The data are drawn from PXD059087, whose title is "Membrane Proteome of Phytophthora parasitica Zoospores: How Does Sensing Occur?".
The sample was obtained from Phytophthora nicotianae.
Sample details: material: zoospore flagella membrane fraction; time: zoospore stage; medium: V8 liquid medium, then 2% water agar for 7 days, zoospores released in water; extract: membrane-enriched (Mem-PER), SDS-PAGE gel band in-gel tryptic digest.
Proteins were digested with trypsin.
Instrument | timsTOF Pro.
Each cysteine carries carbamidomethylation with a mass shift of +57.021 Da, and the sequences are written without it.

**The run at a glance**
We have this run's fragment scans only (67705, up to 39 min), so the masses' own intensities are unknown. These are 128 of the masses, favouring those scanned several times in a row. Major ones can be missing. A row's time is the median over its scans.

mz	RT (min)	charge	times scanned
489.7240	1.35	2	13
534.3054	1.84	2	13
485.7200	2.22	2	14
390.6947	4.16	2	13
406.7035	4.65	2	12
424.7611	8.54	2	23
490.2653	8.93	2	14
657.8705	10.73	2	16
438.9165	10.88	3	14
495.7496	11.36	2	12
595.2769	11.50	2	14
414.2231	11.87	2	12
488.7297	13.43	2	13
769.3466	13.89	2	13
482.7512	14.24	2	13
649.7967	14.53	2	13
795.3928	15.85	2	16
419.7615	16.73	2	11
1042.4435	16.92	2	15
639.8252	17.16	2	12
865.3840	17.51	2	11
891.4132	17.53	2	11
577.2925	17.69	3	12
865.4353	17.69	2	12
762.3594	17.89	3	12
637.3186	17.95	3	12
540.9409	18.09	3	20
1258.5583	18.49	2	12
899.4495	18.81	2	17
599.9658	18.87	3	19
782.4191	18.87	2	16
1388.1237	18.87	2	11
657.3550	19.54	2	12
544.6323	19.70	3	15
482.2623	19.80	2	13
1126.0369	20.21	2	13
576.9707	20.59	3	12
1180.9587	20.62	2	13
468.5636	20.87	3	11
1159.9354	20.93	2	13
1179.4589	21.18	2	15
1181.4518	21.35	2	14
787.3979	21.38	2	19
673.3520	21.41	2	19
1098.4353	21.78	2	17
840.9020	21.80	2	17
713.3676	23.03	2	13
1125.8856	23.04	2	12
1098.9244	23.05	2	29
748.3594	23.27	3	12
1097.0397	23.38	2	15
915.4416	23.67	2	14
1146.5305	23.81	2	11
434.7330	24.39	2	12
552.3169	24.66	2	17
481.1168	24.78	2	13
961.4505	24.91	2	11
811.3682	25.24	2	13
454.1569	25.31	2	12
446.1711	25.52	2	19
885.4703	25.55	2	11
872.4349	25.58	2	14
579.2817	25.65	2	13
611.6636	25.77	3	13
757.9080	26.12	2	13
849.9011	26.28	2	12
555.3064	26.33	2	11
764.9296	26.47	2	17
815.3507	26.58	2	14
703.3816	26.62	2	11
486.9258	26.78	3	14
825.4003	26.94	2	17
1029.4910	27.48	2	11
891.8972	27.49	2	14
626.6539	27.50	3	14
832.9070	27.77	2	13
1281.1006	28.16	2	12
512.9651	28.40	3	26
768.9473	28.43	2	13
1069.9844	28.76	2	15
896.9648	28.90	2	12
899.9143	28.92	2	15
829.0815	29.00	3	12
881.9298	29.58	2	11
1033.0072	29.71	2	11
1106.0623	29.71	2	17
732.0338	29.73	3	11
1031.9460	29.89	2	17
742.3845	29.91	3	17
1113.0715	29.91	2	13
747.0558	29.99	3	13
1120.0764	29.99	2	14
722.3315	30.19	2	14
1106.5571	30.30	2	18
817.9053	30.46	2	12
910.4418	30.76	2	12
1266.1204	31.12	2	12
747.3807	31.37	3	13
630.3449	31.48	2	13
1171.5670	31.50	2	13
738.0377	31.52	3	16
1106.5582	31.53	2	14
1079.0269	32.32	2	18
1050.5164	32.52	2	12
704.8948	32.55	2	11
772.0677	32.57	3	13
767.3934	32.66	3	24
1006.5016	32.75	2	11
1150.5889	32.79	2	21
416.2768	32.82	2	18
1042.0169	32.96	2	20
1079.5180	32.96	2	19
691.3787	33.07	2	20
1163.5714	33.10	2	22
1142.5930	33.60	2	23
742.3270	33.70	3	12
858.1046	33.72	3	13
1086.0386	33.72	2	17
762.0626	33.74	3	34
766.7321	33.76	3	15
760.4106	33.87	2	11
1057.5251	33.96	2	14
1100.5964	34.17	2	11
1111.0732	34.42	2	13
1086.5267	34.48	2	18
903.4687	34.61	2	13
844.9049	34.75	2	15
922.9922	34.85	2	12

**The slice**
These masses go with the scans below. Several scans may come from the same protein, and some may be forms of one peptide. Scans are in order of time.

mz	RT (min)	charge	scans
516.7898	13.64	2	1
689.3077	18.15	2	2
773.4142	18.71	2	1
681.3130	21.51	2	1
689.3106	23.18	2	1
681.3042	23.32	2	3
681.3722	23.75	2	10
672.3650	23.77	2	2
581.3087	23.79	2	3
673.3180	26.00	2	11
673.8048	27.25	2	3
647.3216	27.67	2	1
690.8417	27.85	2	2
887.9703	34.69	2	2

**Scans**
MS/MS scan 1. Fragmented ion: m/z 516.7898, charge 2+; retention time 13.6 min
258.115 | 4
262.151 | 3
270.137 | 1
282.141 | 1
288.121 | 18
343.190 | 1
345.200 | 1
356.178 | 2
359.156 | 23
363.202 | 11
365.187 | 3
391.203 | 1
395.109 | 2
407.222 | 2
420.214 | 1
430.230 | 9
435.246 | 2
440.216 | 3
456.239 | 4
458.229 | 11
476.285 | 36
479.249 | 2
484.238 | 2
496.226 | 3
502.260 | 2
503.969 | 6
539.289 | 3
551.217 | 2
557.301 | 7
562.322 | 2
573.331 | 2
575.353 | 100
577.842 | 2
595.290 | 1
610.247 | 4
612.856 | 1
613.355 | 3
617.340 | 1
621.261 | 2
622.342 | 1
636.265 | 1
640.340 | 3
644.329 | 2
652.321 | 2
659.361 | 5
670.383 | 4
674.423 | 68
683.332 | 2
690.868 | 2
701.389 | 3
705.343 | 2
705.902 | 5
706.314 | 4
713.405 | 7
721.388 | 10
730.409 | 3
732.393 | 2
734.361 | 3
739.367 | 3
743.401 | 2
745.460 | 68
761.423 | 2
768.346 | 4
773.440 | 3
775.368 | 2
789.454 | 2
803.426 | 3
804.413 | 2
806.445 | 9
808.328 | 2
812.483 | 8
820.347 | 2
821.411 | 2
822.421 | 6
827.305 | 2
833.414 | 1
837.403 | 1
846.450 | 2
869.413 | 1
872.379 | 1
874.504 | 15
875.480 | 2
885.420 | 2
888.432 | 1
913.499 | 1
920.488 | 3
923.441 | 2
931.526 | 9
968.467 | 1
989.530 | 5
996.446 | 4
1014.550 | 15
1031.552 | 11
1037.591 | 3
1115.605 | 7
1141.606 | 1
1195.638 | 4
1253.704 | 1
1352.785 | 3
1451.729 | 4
Proposed peptides:
#1 TGEAVVLTSR	0.99
Protein: Uncharacterized protein (AM587_10008044, A0A0W8BV22)
Peak labels: [(575.353, "y5"), (745.460, "y7"), (674.423, "y6"), (476.285, "y4"), (359.156, "b4"), (288.121, "b3"), (874.504, "y8"), (458.229, "b5"), (363.202, "y3"), (430.230, "a5"), (931.526, "y9"), (557.301, "b6"), (670.383, "b7"), (262.151, "y2"), (440.216, "b5-18"), (539.289, "b6-18")]

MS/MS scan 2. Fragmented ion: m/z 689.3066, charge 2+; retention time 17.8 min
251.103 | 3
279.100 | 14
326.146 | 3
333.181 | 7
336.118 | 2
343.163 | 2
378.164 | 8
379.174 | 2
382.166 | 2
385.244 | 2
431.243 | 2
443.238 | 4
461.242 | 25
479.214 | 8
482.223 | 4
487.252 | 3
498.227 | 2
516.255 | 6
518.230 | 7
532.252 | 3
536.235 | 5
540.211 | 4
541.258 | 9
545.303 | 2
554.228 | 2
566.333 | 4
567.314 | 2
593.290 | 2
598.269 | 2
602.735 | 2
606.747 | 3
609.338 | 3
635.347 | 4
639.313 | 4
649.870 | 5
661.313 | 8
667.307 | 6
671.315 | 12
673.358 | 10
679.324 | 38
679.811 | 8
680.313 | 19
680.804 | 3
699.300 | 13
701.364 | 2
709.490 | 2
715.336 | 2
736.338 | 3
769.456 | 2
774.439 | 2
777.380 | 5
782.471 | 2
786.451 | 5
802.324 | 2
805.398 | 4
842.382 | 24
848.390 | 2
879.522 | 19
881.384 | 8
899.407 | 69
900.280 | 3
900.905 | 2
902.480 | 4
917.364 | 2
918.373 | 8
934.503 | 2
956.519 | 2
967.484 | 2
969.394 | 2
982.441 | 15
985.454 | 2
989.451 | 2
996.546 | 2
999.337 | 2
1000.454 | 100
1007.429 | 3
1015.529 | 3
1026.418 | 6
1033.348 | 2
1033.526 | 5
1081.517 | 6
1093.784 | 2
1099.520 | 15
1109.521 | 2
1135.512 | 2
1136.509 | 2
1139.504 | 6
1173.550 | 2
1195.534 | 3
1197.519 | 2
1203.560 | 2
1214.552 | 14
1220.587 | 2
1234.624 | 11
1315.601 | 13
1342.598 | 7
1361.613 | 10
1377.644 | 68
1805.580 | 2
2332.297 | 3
Proposed peptides:
#1 YDVTGYW[Dioxidation]QSAR	0.90
Protein: Uncharacterized protein (AM587_10008044, A0A0W8BV22)
Peak labels: [(1000.454, "y8"), (899.407, "y7"), (679.324, "y5"), (461.242, "y4"), (842.382, "y6"), (680.313, "parent-18(2+)"), (982.441, "y8-18"), (1099.520, "y9"), (279.100, "b2"), (1214.552, "y10"), (699.300, "b6"), (541.258, "y9-18(2+)"), (479.214, "b4"), (661.313, "y5-18"), (881.384, "y7-18"), (378.164, "b3"), (518.230, "b5-18"), (1081.517, "y9-18"), (536.235, "b5"), (540.211, "TGYW[Dioxidation] internal"), (443.238, "y4-18"), (251.103, "a2"), (680.804, "parent-17(2+)"), (1197.519, "y10-17"), (917.364, "b7")]

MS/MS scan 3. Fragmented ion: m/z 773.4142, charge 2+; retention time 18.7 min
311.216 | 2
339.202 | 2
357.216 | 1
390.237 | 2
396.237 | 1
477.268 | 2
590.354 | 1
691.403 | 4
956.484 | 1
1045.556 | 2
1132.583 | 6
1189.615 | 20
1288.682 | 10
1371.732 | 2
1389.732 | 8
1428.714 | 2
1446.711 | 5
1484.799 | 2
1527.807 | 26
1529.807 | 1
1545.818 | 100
Proposed peptides:
#1 VGTVGSD[Dehydrated]GTVTLSTAAK	0.45
#2 VGTVGSDGT[Dehydrated]VTLSTAAK	0.35
The peaks do not settle the modification site.
Protein: Uncharacterized protein (AM587_10008044, A0A0W8BV22)
Peak labels for the leading candidate: [(1545.818, "parent"), (1189.615, "y13"), (1288.682, "y14"), (1389.732, "y15"), (1132.583, "y12"), (691.403, "y7"), (1045.556, "y11"), (339.202, "b4-18"), (1371.732, "y15-18"), (390.237, "y4"), (477.268, "y5"), (357.216, "b4"), (590.354, "y6"), (956.484, "b11")]

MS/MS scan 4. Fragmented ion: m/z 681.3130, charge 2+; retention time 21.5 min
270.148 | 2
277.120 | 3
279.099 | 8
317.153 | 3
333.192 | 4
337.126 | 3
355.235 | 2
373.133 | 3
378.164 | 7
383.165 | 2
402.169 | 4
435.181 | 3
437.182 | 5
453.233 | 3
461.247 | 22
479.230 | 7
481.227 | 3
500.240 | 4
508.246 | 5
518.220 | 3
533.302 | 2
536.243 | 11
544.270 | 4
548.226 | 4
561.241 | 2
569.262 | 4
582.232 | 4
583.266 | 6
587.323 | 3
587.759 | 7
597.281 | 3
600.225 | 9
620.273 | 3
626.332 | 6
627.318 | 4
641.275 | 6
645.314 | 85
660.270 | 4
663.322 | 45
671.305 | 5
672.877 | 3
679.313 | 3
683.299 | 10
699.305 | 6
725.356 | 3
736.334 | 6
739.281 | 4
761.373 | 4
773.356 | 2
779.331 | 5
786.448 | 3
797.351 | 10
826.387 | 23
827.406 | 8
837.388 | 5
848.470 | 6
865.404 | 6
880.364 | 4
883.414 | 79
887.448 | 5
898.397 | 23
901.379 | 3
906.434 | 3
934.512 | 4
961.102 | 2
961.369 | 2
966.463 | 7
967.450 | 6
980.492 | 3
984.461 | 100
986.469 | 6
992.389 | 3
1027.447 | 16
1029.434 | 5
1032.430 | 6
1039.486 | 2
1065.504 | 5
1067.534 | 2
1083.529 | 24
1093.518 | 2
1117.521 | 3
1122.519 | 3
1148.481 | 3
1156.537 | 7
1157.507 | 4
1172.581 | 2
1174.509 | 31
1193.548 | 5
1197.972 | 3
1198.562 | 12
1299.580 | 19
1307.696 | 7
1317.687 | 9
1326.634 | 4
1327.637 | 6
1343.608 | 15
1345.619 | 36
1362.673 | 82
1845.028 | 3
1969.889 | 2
Compared with scan 2, this peptide measures about 15.99 Da lighter. Recurring here: that scan's b2, b3, b5, b6 and y4. Moved by the same mass: scan 2's b7 to 901.379, y5 to 663.322, y6 to 826.387, y7 to 883.414, y8 to 984.461.
Proposed peptides:
#1 YDVTGYW[Oxidation]QSAR	0.90
Protein: Uncharacterized protein (AM587_10008044, A0A0W8BV22)
Peak labels: [(984.461, "y8"), (645.314, "y5-18"), (883.414, "y7"), (663.322, "y5"), (1083.529, "y9"), (826.387, "y6"), (461.247, "y4"), (1198.562, "y10"), (536.243, "b5"), (279.099, "b2"), (966.463, "y8-18"), (378.164, "b3"), (865.404, "y7-18"), (967.450, "y8-17"), (699.305, "b6"), (671.305, "a6"), (1029.434, "b8"), (1065.504, "y9-18"), (508.246, "a5"), (333.192, "y3"), (901.379, "b7"), (518.220, "b5-18")]

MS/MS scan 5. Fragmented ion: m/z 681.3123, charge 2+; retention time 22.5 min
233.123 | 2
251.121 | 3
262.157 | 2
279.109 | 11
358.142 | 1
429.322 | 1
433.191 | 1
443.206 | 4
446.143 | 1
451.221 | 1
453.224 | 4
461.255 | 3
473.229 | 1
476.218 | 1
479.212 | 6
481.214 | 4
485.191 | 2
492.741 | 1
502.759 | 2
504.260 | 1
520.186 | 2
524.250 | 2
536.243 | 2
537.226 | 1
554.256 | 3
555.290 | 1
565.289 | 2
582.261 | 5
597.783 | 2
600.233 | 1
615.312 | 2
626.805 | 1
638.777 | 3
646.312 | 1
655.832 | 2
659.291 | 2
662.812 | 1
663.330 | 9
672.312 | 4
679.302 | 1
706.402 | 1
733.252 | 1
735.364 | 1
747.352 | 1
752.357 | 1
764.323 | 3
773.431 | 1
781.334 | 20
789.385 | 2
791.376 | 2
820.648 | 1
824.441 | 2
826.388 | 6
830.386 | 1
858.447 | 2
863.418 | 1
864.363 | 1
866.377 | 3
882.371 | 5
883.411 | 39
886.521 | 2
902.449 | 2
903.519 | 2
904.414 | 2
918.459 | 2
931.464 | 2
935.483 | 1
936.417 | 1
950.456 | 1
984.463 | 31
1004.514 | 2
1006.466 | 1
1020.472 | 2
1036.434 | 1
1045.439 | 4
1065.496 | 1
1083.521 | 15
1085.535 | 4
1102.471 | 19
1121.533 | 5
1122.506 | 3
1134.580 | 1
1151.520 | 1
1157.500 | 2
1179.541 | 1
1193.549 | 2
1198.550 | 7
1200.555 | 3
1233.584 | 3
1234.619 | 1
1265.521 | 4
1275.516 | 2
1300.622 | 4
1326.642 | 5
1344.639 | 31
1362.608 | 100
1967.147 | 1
The same precursor as scan 4. Shared peaks include scan 4's b5, y4, y5, y6, y7, y8, y9 and y10.
Proposed peptides:
#1 YDVTGYW[Oxidation]QSAR	0.90
Protein: Uncharacterized protein (AM587_10008044, A0A0W8BV22)
Peak labels: [(883.411, "y7"), (984.463, "y8"), (1083.521, "y9"), (663.330, "y5"), (1198.550, "y10"), (826.388, "y6"), (479.212, "b4"), (672.312, "parent-18(2+)"), (866.377, "y7-17"), (461.255, "y4"), (536.243, "b5"), (451.221, "a4"), (1065.496, "y9-18"), (492.741, "y8(2+)")]

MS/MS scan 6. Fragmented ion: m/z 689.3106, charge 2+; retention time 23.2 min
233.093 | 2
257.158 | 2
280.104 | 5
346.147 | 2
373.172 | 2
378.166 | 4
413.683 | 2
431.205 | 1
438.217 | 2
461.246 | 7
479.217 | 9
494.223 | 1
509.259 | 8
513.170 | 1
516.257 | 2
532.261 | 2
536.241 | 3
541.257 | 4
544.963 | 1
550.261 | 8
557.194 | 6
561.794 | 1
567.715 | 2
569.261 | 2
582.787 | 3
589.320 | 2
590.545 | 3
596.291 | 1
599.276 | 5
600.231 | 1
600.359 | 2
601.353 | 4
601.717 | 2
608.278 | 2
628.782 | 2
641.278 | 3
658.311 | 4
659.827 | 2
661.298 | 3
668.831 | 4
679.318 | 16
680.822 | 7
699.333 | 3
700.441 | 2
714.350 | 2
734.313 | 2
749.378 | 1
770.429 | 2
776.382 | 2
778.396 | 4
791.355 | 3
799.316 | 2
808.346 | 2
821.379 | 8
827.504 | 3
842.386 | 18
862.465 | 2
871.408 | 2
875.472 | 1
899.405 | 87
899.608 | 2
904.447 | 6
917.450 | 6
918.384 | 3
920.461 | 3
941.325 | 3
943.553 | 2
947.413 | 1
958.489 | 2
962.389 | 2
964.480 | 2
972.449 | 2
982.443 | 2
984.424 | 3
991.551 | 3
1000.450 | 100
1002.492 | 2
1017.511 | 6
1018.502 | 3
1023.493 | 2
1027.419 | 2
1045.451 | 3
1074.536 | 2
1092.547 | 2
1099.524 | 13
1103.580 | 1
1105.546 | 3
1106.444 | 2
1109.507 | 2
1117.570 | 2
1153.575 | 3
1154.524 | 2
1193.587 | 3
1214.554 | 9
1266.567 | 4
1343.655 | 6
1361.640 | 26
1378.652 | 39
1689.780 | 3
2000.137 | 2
Same precursor as scan 2, but 5 min later. Shared peaks include that scan's b5, y4, y5, y6, y7, y8, y9 and y10.
Proposed peptides:
#1 YDVTGYW[Dioxidation]QSAR	0.90
Protein: Uncharacterized protein (AM587_10008044, A0A0W8BV22)
Peak labels: [(1000.450, "y8"), (899.405, "y7"), (842.386, "y6"), (679.318, "y5"), (1099.524, "y9"), (1214.554, "y10"), (479.217, "b4"), (550.261, "y9(2+)"), (461.246, "y4"), (378.166, "b3"), (541.257, "y9-18(2+)"), (536.241, "b5"), (661.298, "y5-18"), (982.443, "y8-18"), (373.172, "DVTG internal"), (1027.419, "b8-18")]

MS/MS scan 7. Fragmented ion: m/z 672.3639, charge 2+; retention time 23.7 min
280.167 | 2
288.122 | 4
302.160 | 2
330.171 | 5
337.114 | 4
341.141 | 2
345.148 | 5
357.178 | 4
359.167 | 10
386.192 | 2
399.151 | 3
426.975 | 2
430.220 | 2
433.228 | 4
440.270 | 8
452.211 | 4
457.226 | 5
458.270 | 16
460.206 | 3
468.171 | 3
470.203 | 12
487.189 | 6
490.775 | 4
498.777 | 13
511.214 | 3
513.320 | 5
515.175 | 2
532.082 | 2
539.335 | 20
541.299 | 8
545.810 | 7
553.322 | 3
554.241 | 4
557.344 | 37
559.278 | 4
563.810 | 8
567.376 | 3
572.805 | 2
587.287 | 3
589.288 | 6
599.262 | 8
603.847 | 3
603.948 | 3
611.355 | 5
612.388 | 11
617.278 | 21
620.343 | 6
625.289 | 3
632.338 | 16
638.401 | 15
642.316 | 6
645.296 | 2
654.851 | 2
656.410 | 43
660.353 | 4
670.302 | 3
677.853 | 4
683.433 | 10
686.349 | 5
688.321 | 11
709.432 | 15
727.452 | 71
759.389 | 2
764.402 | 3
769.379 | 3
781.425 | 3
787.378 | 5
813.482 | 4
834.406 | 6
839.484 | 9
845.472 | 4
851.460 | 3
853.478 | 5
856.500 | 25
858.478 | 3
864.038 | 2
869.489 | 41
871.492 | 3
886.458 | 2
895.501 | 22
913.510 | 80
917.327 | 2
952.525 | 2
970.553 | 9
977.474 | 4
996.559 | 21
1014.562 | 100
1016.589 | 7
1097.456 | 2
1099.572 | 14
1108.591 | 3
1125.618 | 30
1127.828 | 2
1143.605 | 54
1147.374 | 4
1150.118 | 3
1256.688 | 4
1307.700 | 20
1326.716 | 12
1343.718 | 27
Proposed peptides:
#1 SLETGEAVVLT[Dehydrated]SR	0.50
#2 SLETGEAVVLTS[Dehydrated]R	0.35
The peaks do not settle the modification site.
Protein: Uncharacterized protein (AM587_10008044, A0A0W8BV22)
Peak labels for the leading candidate: [(1014.562, "y10"), (913.510, "y9"), (727.452, "y7"), (1143.605, "y11"), (656.410, "y6"), (557.344, "y5"), (1343.718, "parent"), (856.500, "y8"), (895.501, "y9-18"), (996.559, "y10-18"), (617.278, "b6"), (539.335, "y5-18"), (458.270, "y4"), (638.401, "y6-18"), (709.432, "y7-18"), (498.777, "y10-18(2+)"), (688.321, "b7"), (599.262, "b6-18"), (440.270, "y4-18"), (589.288, "a6"), (620.343, "y12-17(2+)"), (330.171, "b3"), (787.378, "b8"), (357.178, "GEAV internal"), (288.122, "ETG internal"), (1256.688, "y12"), (769.379, "b8-18"), (670.302, "b7-18"), (759.389, "a8"), (886.458, "b9")]

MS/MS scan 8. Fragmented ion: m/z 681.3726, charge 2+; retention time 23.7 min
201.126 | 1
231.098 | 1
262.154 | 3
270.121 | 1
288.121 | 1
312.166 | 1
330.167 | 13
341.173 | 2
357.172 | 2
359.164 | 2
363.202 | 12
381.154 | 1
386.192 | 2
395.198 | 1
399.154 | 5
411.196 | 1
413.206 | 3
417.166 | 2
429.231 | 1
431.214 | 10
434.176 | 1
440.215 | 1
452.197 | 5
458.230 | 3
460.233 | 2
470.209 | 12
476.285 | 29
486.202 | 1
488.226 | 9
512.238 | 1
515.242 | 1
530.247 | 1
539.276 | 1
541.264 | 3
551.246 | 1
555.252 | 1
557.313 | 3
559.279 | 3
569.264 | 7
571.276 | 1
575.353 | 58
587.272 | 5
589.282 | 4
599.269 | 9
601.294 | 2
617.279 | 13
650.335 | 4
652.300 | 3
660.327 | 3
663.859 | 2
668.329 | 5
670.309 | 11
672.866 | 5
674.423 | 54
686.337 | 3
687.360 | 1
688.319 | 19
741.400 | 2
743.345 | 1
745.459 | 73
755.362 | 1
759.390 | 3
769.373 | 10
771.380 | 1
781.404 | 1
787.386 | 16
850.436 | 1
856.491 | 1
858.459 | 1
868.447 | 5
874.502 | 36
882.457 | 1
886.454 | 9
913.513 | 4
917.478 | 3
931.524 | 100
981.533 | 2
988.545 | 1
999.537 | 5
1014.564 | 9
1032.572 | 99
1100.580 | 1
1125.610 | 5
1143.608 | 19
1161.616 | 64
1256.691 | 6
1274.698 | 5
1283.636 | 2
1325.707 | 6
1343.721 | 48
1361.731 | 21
Compared with scan 1, this peptide measures about 329.17 Da heavier. Recurring here: scan 1's y2, y3, y4, y5, y6, y7, y8 and y9. Shifted by that mass: scan 1's b3 to 617.279 (b6 here), b4 to 688.319 (b7 here), b5 to 787.386 (b8 here), b6 to 886.454 (b9 here), b7 to 999.537 (b10 here).
Proposed peptides:
#1 SLETGEAVVLTSR	0.99
Protein: Uncharacterized protein (AM587_10008044, A0A0W8BV22)
Peak labels: [(931.524, "y9"), (1032.572, "y10"), (745.459, "y7"), (1161.616, "y11"), (575.353, "y5"), (674.423, "y6"), (874.502, "y8"), (476.285, "y4"), (1361.731, "parent"), (1143.608, "y11-18"), (688.319, "b7"), (787.386, "b8"), (330.167, "b3"), (617.279, "b6"), (363.202, "y3"), (670.309, "b7-18"), (431.214, "b4"), (769.373, "b8-18"), (599.269, "b6-18"), (1014.564, "y10-18"), (886.454, "b9"), (1256.691, "y12-18"), (1274.698, "y12"), (999.537, "b10"), (868.447, "b9-18"), (589.282, "a6"), (913.513, "y9-18"), (413.206, "b4-18"), (660.327, "a7"), (759.390, "a8"), (262.154, "y2"), (417.166, "ETGE internal"), (981.533, "b10-18"), (288.121, "ETG internal"), (231.098, "ET internal"), (1100.580, "b11"), (858.459, "a9"), (201.126, "b2"), (856.491, "y8-18")]

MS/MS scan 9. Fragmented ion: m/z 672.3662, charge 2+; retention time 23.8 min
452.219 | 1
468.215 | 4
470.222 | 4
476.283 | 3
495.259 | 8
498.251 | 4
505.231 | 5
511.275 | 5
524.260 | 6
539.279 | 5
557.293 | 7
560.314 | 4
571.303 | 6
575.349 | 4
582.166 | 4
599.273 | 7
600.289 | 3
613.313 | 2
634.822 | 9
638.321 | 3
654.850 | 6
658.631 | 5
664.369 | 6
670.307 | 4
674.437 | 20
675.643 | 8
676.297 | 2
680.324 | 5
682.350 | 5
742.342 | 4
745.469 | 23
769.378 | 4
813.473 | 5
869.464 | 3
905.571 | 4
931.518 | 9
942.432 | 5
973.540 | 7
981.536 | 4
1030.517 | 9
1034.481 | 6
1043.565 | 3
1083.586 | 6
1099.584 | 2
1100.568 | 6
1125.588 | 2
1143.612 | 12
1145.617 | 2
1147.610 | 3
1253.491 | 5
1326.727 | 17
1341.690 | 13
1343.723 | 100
Compared with scan 8, the neutral mass is about 18.01 Da lighter. The peaks in common include that scan's y4, y5, y7 and y9. Moved by the same mass: that scan's b6 to 599.273, b7 to 670.307, b8 to 769.378, b10 to 981.536, y11 to 1143.612.
Proposed peptides:
#1 SLET[Dehydrated]GEAVVLTSR	0.55
#2 SLE[Dehydrated]TGEAVVLTSR	0.30
The peaks do not settle the modification site.
Protein: Uncharacterized protein (AM587_10008044, A0A0W8BV22)
Peak labels for the leading candidate: [(1343.723, "parent"), (745.469, "y7"), (1143.612, "y11"), (931.518, "y9"), (599.273, "b6"), (470.222, "b5"), (670.307, "b7"), (769.378, "b8"), (575.349, "y5"), (981.536, "b10"), (476.283, "y4"), (1125.588, "y11-18"), (452.219, "b5-18")]

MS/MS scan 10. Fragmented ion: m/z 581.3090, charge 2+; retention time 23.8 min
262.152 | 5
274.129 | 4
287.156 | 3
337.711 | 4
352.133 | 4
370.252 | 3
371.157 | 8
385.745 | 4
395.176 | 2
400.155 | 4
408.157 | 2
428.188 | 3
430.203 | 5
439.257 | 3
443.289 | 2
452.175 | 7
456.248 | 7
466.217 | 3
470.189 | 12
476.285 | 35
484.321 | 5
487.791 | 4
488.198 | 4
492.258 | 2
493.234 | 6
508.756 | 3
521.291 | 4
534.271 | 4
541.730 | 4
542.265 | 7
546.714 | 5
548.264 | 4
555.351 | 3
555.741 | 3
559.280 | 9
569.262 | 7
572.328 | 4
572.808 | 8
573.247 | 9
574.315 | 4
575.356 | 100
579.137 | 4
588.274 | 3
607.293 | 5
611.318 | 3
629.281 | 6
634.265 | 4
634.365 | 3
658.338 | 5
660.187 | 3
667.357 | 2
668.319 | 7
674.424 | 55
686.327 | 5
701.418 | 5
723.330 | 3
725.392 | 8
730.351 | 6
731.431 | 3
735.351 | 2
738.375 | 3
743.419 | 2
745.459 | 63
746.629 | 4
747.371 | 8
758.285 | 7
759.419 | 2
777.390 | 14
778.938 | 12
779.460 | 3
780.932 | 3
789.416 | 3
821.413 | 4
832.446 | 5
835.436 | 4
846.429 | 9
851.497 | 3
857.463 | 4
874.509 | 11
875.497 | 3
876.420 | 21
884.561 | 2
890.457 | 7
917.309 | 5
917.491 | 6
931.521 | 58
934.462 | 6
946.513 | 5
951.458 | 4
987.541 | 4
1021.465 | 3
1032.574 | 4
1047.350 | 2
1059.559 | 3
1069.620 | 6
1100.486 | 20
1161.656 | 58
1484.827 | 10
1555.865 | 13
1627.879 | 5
Against scan 1, the neutral mass is about 129.04 Da heavier. The peaks in common include that scan's y2, y4, y5, y6, y7, y8 and y9. Moved by the same mass: that scan's b4 to 488.198 (b5 here), b6 to 686.327 (b7 here).
Proposed peptides:
#1 ETGEAVVLTSR	0.99
Protein: Uncharacterized protein (AM587_10008044, A0A0W8BV22)
Peak labels: [(575.356, "y5"), (745.459, "y7"), (931.521, "y9"), (674.424, "y6"), (476.285, "y4"), (470.189, "b5-18"), (874.509, "y8"), (569.262, "b6-18"), (668.319, "b7-18"), (262.152, "y2"), (686.327, "b7"), (857.463, "y8-17"), (1032.574, "y10"), (488.198, "b5"), (337.711, "y6(2+)")]

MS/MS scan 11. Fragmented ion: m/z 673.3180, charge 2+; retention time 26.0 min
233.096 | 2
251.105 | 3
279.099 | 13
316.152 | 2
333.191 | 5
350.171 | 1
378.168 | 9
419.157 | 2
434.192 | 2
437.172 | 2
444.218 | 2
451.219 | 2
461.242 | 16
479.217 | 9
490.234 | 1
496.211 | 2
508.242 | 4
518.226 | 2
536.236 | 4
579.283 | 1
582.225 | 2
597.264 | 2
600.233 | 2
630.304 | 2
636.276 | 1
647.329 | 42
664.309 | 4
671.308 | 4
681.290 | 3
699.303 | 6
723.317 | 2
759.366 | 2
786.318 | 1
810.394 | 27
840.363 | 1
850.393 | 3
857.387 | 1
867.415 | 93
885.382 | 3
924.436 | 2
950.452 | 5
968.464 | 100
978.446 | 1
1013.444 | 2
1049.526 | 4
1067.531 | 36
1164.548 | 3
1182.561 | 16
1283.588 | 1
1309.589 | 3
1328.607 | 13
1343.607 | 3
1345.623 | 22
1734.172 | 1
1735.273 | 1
Compared with scan 5, the neutral mass is about 15.99 Da lighter. The peaks in common include that scan's b4 and b5. Moved by the same mass: that scan's y5 to 647.329, y6 to 810.394, y7 to 867.415, y8 to 968.464, y9 to 1067.531.
Proposed peptides:
#1 YDVTGYWQSAR	0.99
Protein: Uncharacterized protein (AM587_10008044, A0A0W8BV22)
Peak labels: [(968.464, "y8"), (867.415, "y7"), (647.329, "y5"), (1067.531, "y9"), (810.394, "y6"), (1345.623, "parent"), (1182.561, "y10"), (279.099, "b2"), (479.217, "b4"), (378.168, "b3"), (699.303, "b6"), (333.191, "y3"), (950.452, "y8-18"), (536.236, "b5"), (664.309, "parent-18(2+)"), (508.242, "a5"), (671.308, "a6"), (1049.526, "y9-18"), (1164.548, "y10-18"), (885.382, "b7"), (251.105, "a2"), (850.393, "y7-17"), (681.290, "b6-18"), (1013.444, "b8"), (630.304, "y5-17"), (518.226, "b5-18"), (451.219, "a4"), (444.218, "y4-17"), (316.152, "DVT internal"), (857.387, "a7"), (350.171, "a3")]

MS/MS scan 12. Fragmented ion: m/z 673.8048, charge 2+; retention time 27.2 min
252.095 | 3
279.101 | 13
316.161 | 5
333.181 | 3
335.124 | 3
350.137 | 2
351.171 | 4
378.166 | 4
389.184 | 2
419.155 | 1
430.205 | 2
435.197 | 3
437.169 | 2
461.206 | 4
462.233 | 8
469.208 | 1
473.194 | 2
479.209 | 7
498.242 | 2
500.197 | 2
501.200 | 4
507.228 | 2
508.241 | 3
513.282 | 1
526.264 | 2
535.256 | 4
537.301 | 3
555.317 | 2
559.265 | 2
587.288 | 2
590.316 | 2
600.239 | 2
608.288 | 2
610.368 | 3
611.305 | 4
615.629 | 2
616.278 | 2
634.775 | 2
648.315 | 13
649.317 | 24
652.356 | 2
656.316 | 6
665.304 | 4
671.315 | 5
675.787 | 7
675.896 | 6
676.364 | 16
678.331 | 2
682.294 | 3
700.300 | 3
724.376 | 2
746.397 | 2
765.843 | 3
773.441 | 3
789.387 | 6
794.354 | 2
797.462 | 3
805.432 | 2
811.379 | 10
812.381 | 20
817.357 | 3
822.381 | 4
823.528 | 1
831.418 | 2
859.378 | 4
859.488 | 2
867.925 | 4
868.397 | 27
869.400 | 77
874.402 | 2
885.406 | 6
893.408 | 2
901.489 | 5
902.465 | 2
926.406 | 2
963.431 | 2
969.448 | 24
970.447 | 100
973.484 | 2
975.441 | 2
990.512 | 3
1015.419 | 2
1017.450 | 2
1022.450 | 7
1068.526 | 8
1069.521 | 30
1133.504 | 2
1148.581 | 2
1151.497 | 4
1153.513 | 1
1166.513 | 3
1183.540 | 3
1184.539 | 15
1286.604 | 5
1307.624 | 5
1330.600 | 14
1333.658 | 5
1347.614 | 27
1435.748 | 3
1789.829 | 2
Relative to scan 11, this peptide measures about 0.97 Da heavier. Recurring here: scan 11's b2, b3 and b4. Moved by the same mass: that scan's y5 to 648.315, y6 to 811.379, y7 to 868.397, y8 to 969.448, y9 to 1068.526.
Proposed peptides:
#1 YDVTGYWQ[Deamidated]SAR	0.98
Protein: Uncharacterized protein (AM587_10008044, A0A0W8BV22)
Peak labels: [(868.397, "y7"), (969.448, "y8"), (648.315, "y5"), (279.101, "b2"), (811.379, "y6"), (1068.526, "y9"), (462.233, "y4"), (479.209, "b4"), (316.161, "y3-17"), (378.166, "b3"), (461.206, "b4-18"), (665.304, "parent-17(2+)"), (1183.540, "y10"), (1166.513, "y10-17"), (794.354, "y6-17")]

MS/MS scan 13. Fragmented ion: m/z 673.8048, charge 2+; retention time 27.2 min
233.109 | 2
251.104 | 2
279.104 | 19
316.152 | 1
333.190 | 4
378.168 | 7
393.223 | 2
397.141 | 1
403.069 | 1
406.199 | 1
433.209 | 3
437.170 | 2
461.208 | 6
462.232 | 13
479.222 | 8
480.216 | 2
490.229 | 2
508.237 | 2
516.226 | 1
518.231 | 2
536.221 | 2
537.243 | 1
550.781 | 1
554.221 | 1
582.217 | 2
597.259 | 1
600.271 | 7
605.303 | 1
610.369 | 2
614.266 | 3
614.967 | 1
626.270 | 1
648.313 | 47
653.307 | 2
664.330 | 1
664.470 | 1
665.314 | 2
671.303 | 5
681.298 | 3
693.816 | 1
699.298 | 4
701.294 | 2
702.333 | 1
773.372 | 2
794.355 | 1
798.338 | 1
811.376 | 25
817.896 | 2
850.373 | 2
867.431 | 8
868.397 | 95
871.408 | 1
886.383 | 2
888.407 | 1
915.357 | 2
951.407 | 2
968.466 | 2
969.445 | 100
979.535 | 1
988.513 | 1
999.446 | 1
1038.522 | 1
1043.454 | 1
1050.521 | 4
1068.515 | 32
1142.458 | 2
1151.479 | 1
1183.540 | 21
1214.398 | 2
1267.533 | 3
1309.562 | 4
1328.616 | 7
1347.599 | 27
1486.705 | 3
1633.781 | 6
The same precursor as scan 12 and at about the same time. Shared peaks include that scan's b3, y4, y5, y6, y7, y8, y9 and y10.
Proposed peptides:
#1 YDVTGYWQ[Deamidated]SAR	0.99
Protein: Uncharacterized protein (AM587_10008044, A0A0W8BV22)
Peak labels: [(969.445, "y8"), (868.397, "y7"), (648.313, "y5"), (1068.515, "y9"), (811.376, "y6"), (1183.540, "y10"), (462.232, "y4"), (378.168, "b3"), (461.208, "b4-18"), (671.303, "a6"), (699.298, "b6"), (333.190, "y3"), (251.104, "a2"), (518.231, "b5-18"), (316.152, "DVT internal"), (794.355, "y6-17")]

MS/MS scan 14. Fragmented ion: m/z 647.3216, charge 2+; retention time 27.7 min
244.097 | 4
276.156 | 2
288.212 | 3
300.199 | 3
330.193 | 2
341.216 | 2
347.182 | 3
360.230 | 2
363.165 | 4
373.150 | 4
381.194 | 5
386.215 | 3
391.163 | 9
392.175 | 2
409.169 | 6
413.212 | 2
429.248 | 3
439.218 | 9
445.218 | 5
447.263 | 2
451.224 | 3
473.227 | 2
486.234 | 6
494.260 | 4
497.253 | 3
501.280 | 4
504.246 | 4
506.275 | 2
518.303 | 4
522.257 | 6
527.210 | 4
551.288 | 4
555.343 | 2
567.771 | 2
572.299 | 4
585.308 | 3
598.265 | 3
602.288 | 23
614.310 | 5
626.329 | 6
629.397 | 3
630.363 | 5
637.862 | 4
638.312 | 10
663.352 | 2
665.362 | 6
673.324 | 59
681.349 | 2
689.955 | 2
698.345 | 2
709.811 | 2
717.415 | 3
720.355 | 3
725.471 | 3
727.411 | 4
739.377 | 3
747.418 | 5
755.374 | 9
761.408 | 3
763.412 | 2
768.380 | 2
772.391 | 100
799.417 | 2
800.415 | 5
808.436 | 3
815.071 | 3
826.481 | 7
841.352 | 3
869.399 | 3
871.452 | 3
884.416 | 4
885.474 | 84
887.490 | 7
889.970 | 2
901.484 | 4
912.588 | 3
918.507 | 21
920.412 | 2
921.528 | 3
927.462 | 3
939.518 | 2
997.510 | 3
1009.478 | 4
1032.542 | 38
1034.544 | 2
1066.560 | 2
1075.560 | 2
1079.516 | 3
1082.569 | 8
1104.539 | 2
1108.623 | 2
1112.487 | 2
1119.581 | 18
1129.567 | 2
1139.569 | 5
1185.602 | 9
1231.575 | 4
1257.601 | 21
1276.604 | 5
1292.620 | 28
Proposed peptides:
#1 SSSFIVAYYEK	0.99
Protein: Uncharacterized protein (AM587_10008044, A0A0W8BV22)
Peak labels: [(772.391, "y6"), (885.474, "y7"), (673.324, "y5"), (1032.542, "y8"), (602.288, "y4"), (1119.581, "y9"), (638.312, "parent-18(2+)"), (391.163, "b4-18"), (755.374, "y6-17"), (439.218, "y3"), (522.257, "b5"), (409.169, "b4"), (244.097, "b3-18"), (494.260, "a5"), (504.246, "b5-18"), (551.288, "y9-18(2+)"), (276.156, "y2"), (360.230, "FIV internal"), (447.263, "SFIV internal")]

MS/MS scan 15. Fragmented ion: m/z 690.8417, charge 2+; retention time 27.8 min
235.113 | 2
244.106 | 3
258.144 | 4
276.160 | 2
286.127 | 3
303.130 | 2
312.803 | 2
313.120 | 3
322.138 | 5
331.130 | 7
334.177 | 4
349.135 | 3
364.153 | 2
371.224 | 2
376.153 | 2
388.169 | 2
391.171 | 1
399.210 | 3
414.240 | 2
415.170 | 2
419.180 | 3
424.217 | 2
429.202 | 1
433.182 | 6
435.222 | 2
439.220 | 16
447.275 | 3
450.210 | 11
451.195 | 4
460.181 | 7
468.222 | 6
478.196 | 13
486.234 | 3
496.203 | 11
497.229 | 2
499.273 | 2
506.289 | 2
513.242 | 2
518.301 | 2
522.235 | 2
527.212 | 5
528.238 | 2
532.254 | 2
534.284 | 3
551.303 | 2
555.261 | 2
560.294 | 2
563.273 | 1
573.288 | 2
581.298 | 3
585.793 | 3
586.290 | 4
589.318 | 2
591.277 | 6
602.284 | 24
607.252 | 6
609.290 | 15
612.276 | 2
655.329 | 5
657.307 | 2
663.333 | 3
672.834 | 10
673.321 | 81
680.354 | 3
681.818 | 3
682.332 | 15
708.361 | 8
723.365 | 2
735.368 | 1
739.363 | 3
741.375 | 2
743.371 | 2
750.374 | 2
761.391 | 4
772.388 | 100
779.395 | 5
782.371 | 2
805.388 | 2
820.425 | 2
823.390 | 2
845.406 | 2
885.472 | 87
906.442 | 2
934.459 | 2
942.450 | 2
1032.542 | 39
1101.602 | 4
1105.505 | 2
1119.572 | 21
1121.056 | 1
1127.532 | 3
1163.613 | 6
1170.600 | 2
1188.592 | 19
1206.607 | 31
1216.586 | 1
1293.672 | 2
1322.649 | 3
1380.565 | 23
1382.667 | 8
Relative to scan 14, this peptide measures about 87.04 Da heavier. Recurring here: that scan's y2, y3, y4, y5, y6, y7, y8 and y9. Moved by the same mass: that scan's b4 to 496.203 (b5 here), b5 to 609.290 (b6 here).
Proposed peptides:
#1 SSSSFIVAYYEK	0.99
Protein: Uncharacterized protein (AM587_10008044, A0A0W8BV22)
Peak labels: [(772.388, "y6"), (885.472, "y7"), (673.321, "y5"), (1032.542, "y8"), (1206.607, "y10"), (602.284, "y4"), (1119.572, "y9"), (1188.592, "y10-18"), (439.220, "y3"), (609.290, "b6"), (682.332, "parent-17(2+)"), (478.196, "b5-18"), (496.203, "b5"), (708.361, "b7"), (331.130, "b4-18"), (591.277, "b6-18"), (527.212, "AYYE internal"), (322.138, "SSF internal"), (779.395, "b8"), (334.177, "VAY internal"), (258.144, "y2-18"), (761.391, "b8-18"), (581.298, "a6"), (349.135, "b4"), (435.222, "SSFI internal"), (560.294, "y9(2+)"), (276.160, "y2"), (942.450, "b9")]

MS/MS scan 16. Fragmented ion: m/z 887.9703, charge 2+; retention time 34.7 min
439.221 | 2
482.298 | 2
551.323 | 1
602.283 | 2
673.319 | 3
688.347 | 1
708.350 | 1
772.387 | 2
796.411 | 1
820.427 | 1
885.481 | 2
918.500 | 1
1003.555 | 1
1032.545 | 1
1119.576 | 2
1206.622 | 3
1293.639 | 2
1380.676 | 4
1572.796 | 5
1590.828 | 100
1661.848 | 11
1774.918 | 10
Compared with scan 15, the neutral mass is about 394.26 Da heavier. Shared peaks include that scan's y3, y4, y5, y6, y7, y8, y9 and y10. Moved by the same mass: scan 15's b6 to 1003.555 (b10 here).
Proposed peptides:
#1 IAPLSSSSFIVAYYEK	0.99
Protein: Uncharacterized protein (AM587_10008044, A0A0W8BV22)
Peak labels: [(1590.828, "y14"), (1661.848, "y15"), (1572.796, "y14-18"), (1380.676, "y12"), (673.319, "y5"), (1206.622, "y10"), (772.387, "y6"), (1119.576, "y9"), (482.298, "b5"), (602.283, "y4"), (885.481, "y7"), (1293.639, "y11"), (439.221, "y3"), (1032.545, "y8"), (1003.555, "b10"), (551.323, "b6-18")]

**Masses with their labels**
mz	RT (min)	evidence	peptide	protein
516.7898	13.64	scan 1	TGEAVVLTSR	Uncharacterized protein (A0A0W8BV22)
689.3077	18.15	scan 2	YDVTGYW[Dioxidation]QSAR	Uncharacterized protein (A0A0W8BV22)
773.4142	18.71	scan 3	VGTVGSD[Dehydrated]GTVTLSTAAK (site uncertain)	Uncharacterized protein (A0A0W8BV22)
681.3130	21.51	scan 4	YDVTGYW[Oxidation]QSAR	Uncharacterized protein (A0A0W8BV22)
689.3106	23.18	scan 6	YDVTGYW[Dioxidation]QSAR	Uncharacterized protein (A0A0W8BV22)
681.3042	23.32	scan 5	YDVTGYW[Oxidation]QSAR	Uncharacterized protein (A0A0W8BV22)
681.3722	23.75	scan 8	SLETGEAVVLTSR	Uncharacterized protein (A0A0W8BV22)
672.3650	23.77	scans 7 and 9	SLET[Dehydrated]GEAVVLTSR (site uncertain)	Uncharacterized protein (A0A0W8BV22)
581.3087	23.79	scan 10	ETGEAVVLTSR	Uncharacterized protein (A0A0W8BV22)
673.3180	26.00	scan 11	YDVTGYWQSAR	Uncharacterized protein (A0A0W8BV22)
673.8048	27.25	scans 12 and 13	YDVTGYWQ[Deamidated]SAR	Uncharacterized protein (A0A0W8BV22)
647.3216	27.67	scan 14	SSSFIVAYYEK	Uncharacterized protein (A0A0W8BV22)
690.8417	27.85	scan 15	SSSSFIVAYYEK	Uncharacterized protein (A0A0W8BV22)
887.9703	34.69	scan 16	IAPLSSSSFIVAYYEK	Uncharacterized protein (A0A0W8BV22)

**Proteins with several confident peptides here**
- Scans 1, 2, 3, 4, 5, 6, 7, 8, 9, 10, 11, 12, 13, 14, 15 and 16: 8 peptides of Uncharacterized protein (AM587_10008044, A0A0W8BV22). These scans cover residues 162-174 and 230-273 of its 604 residues.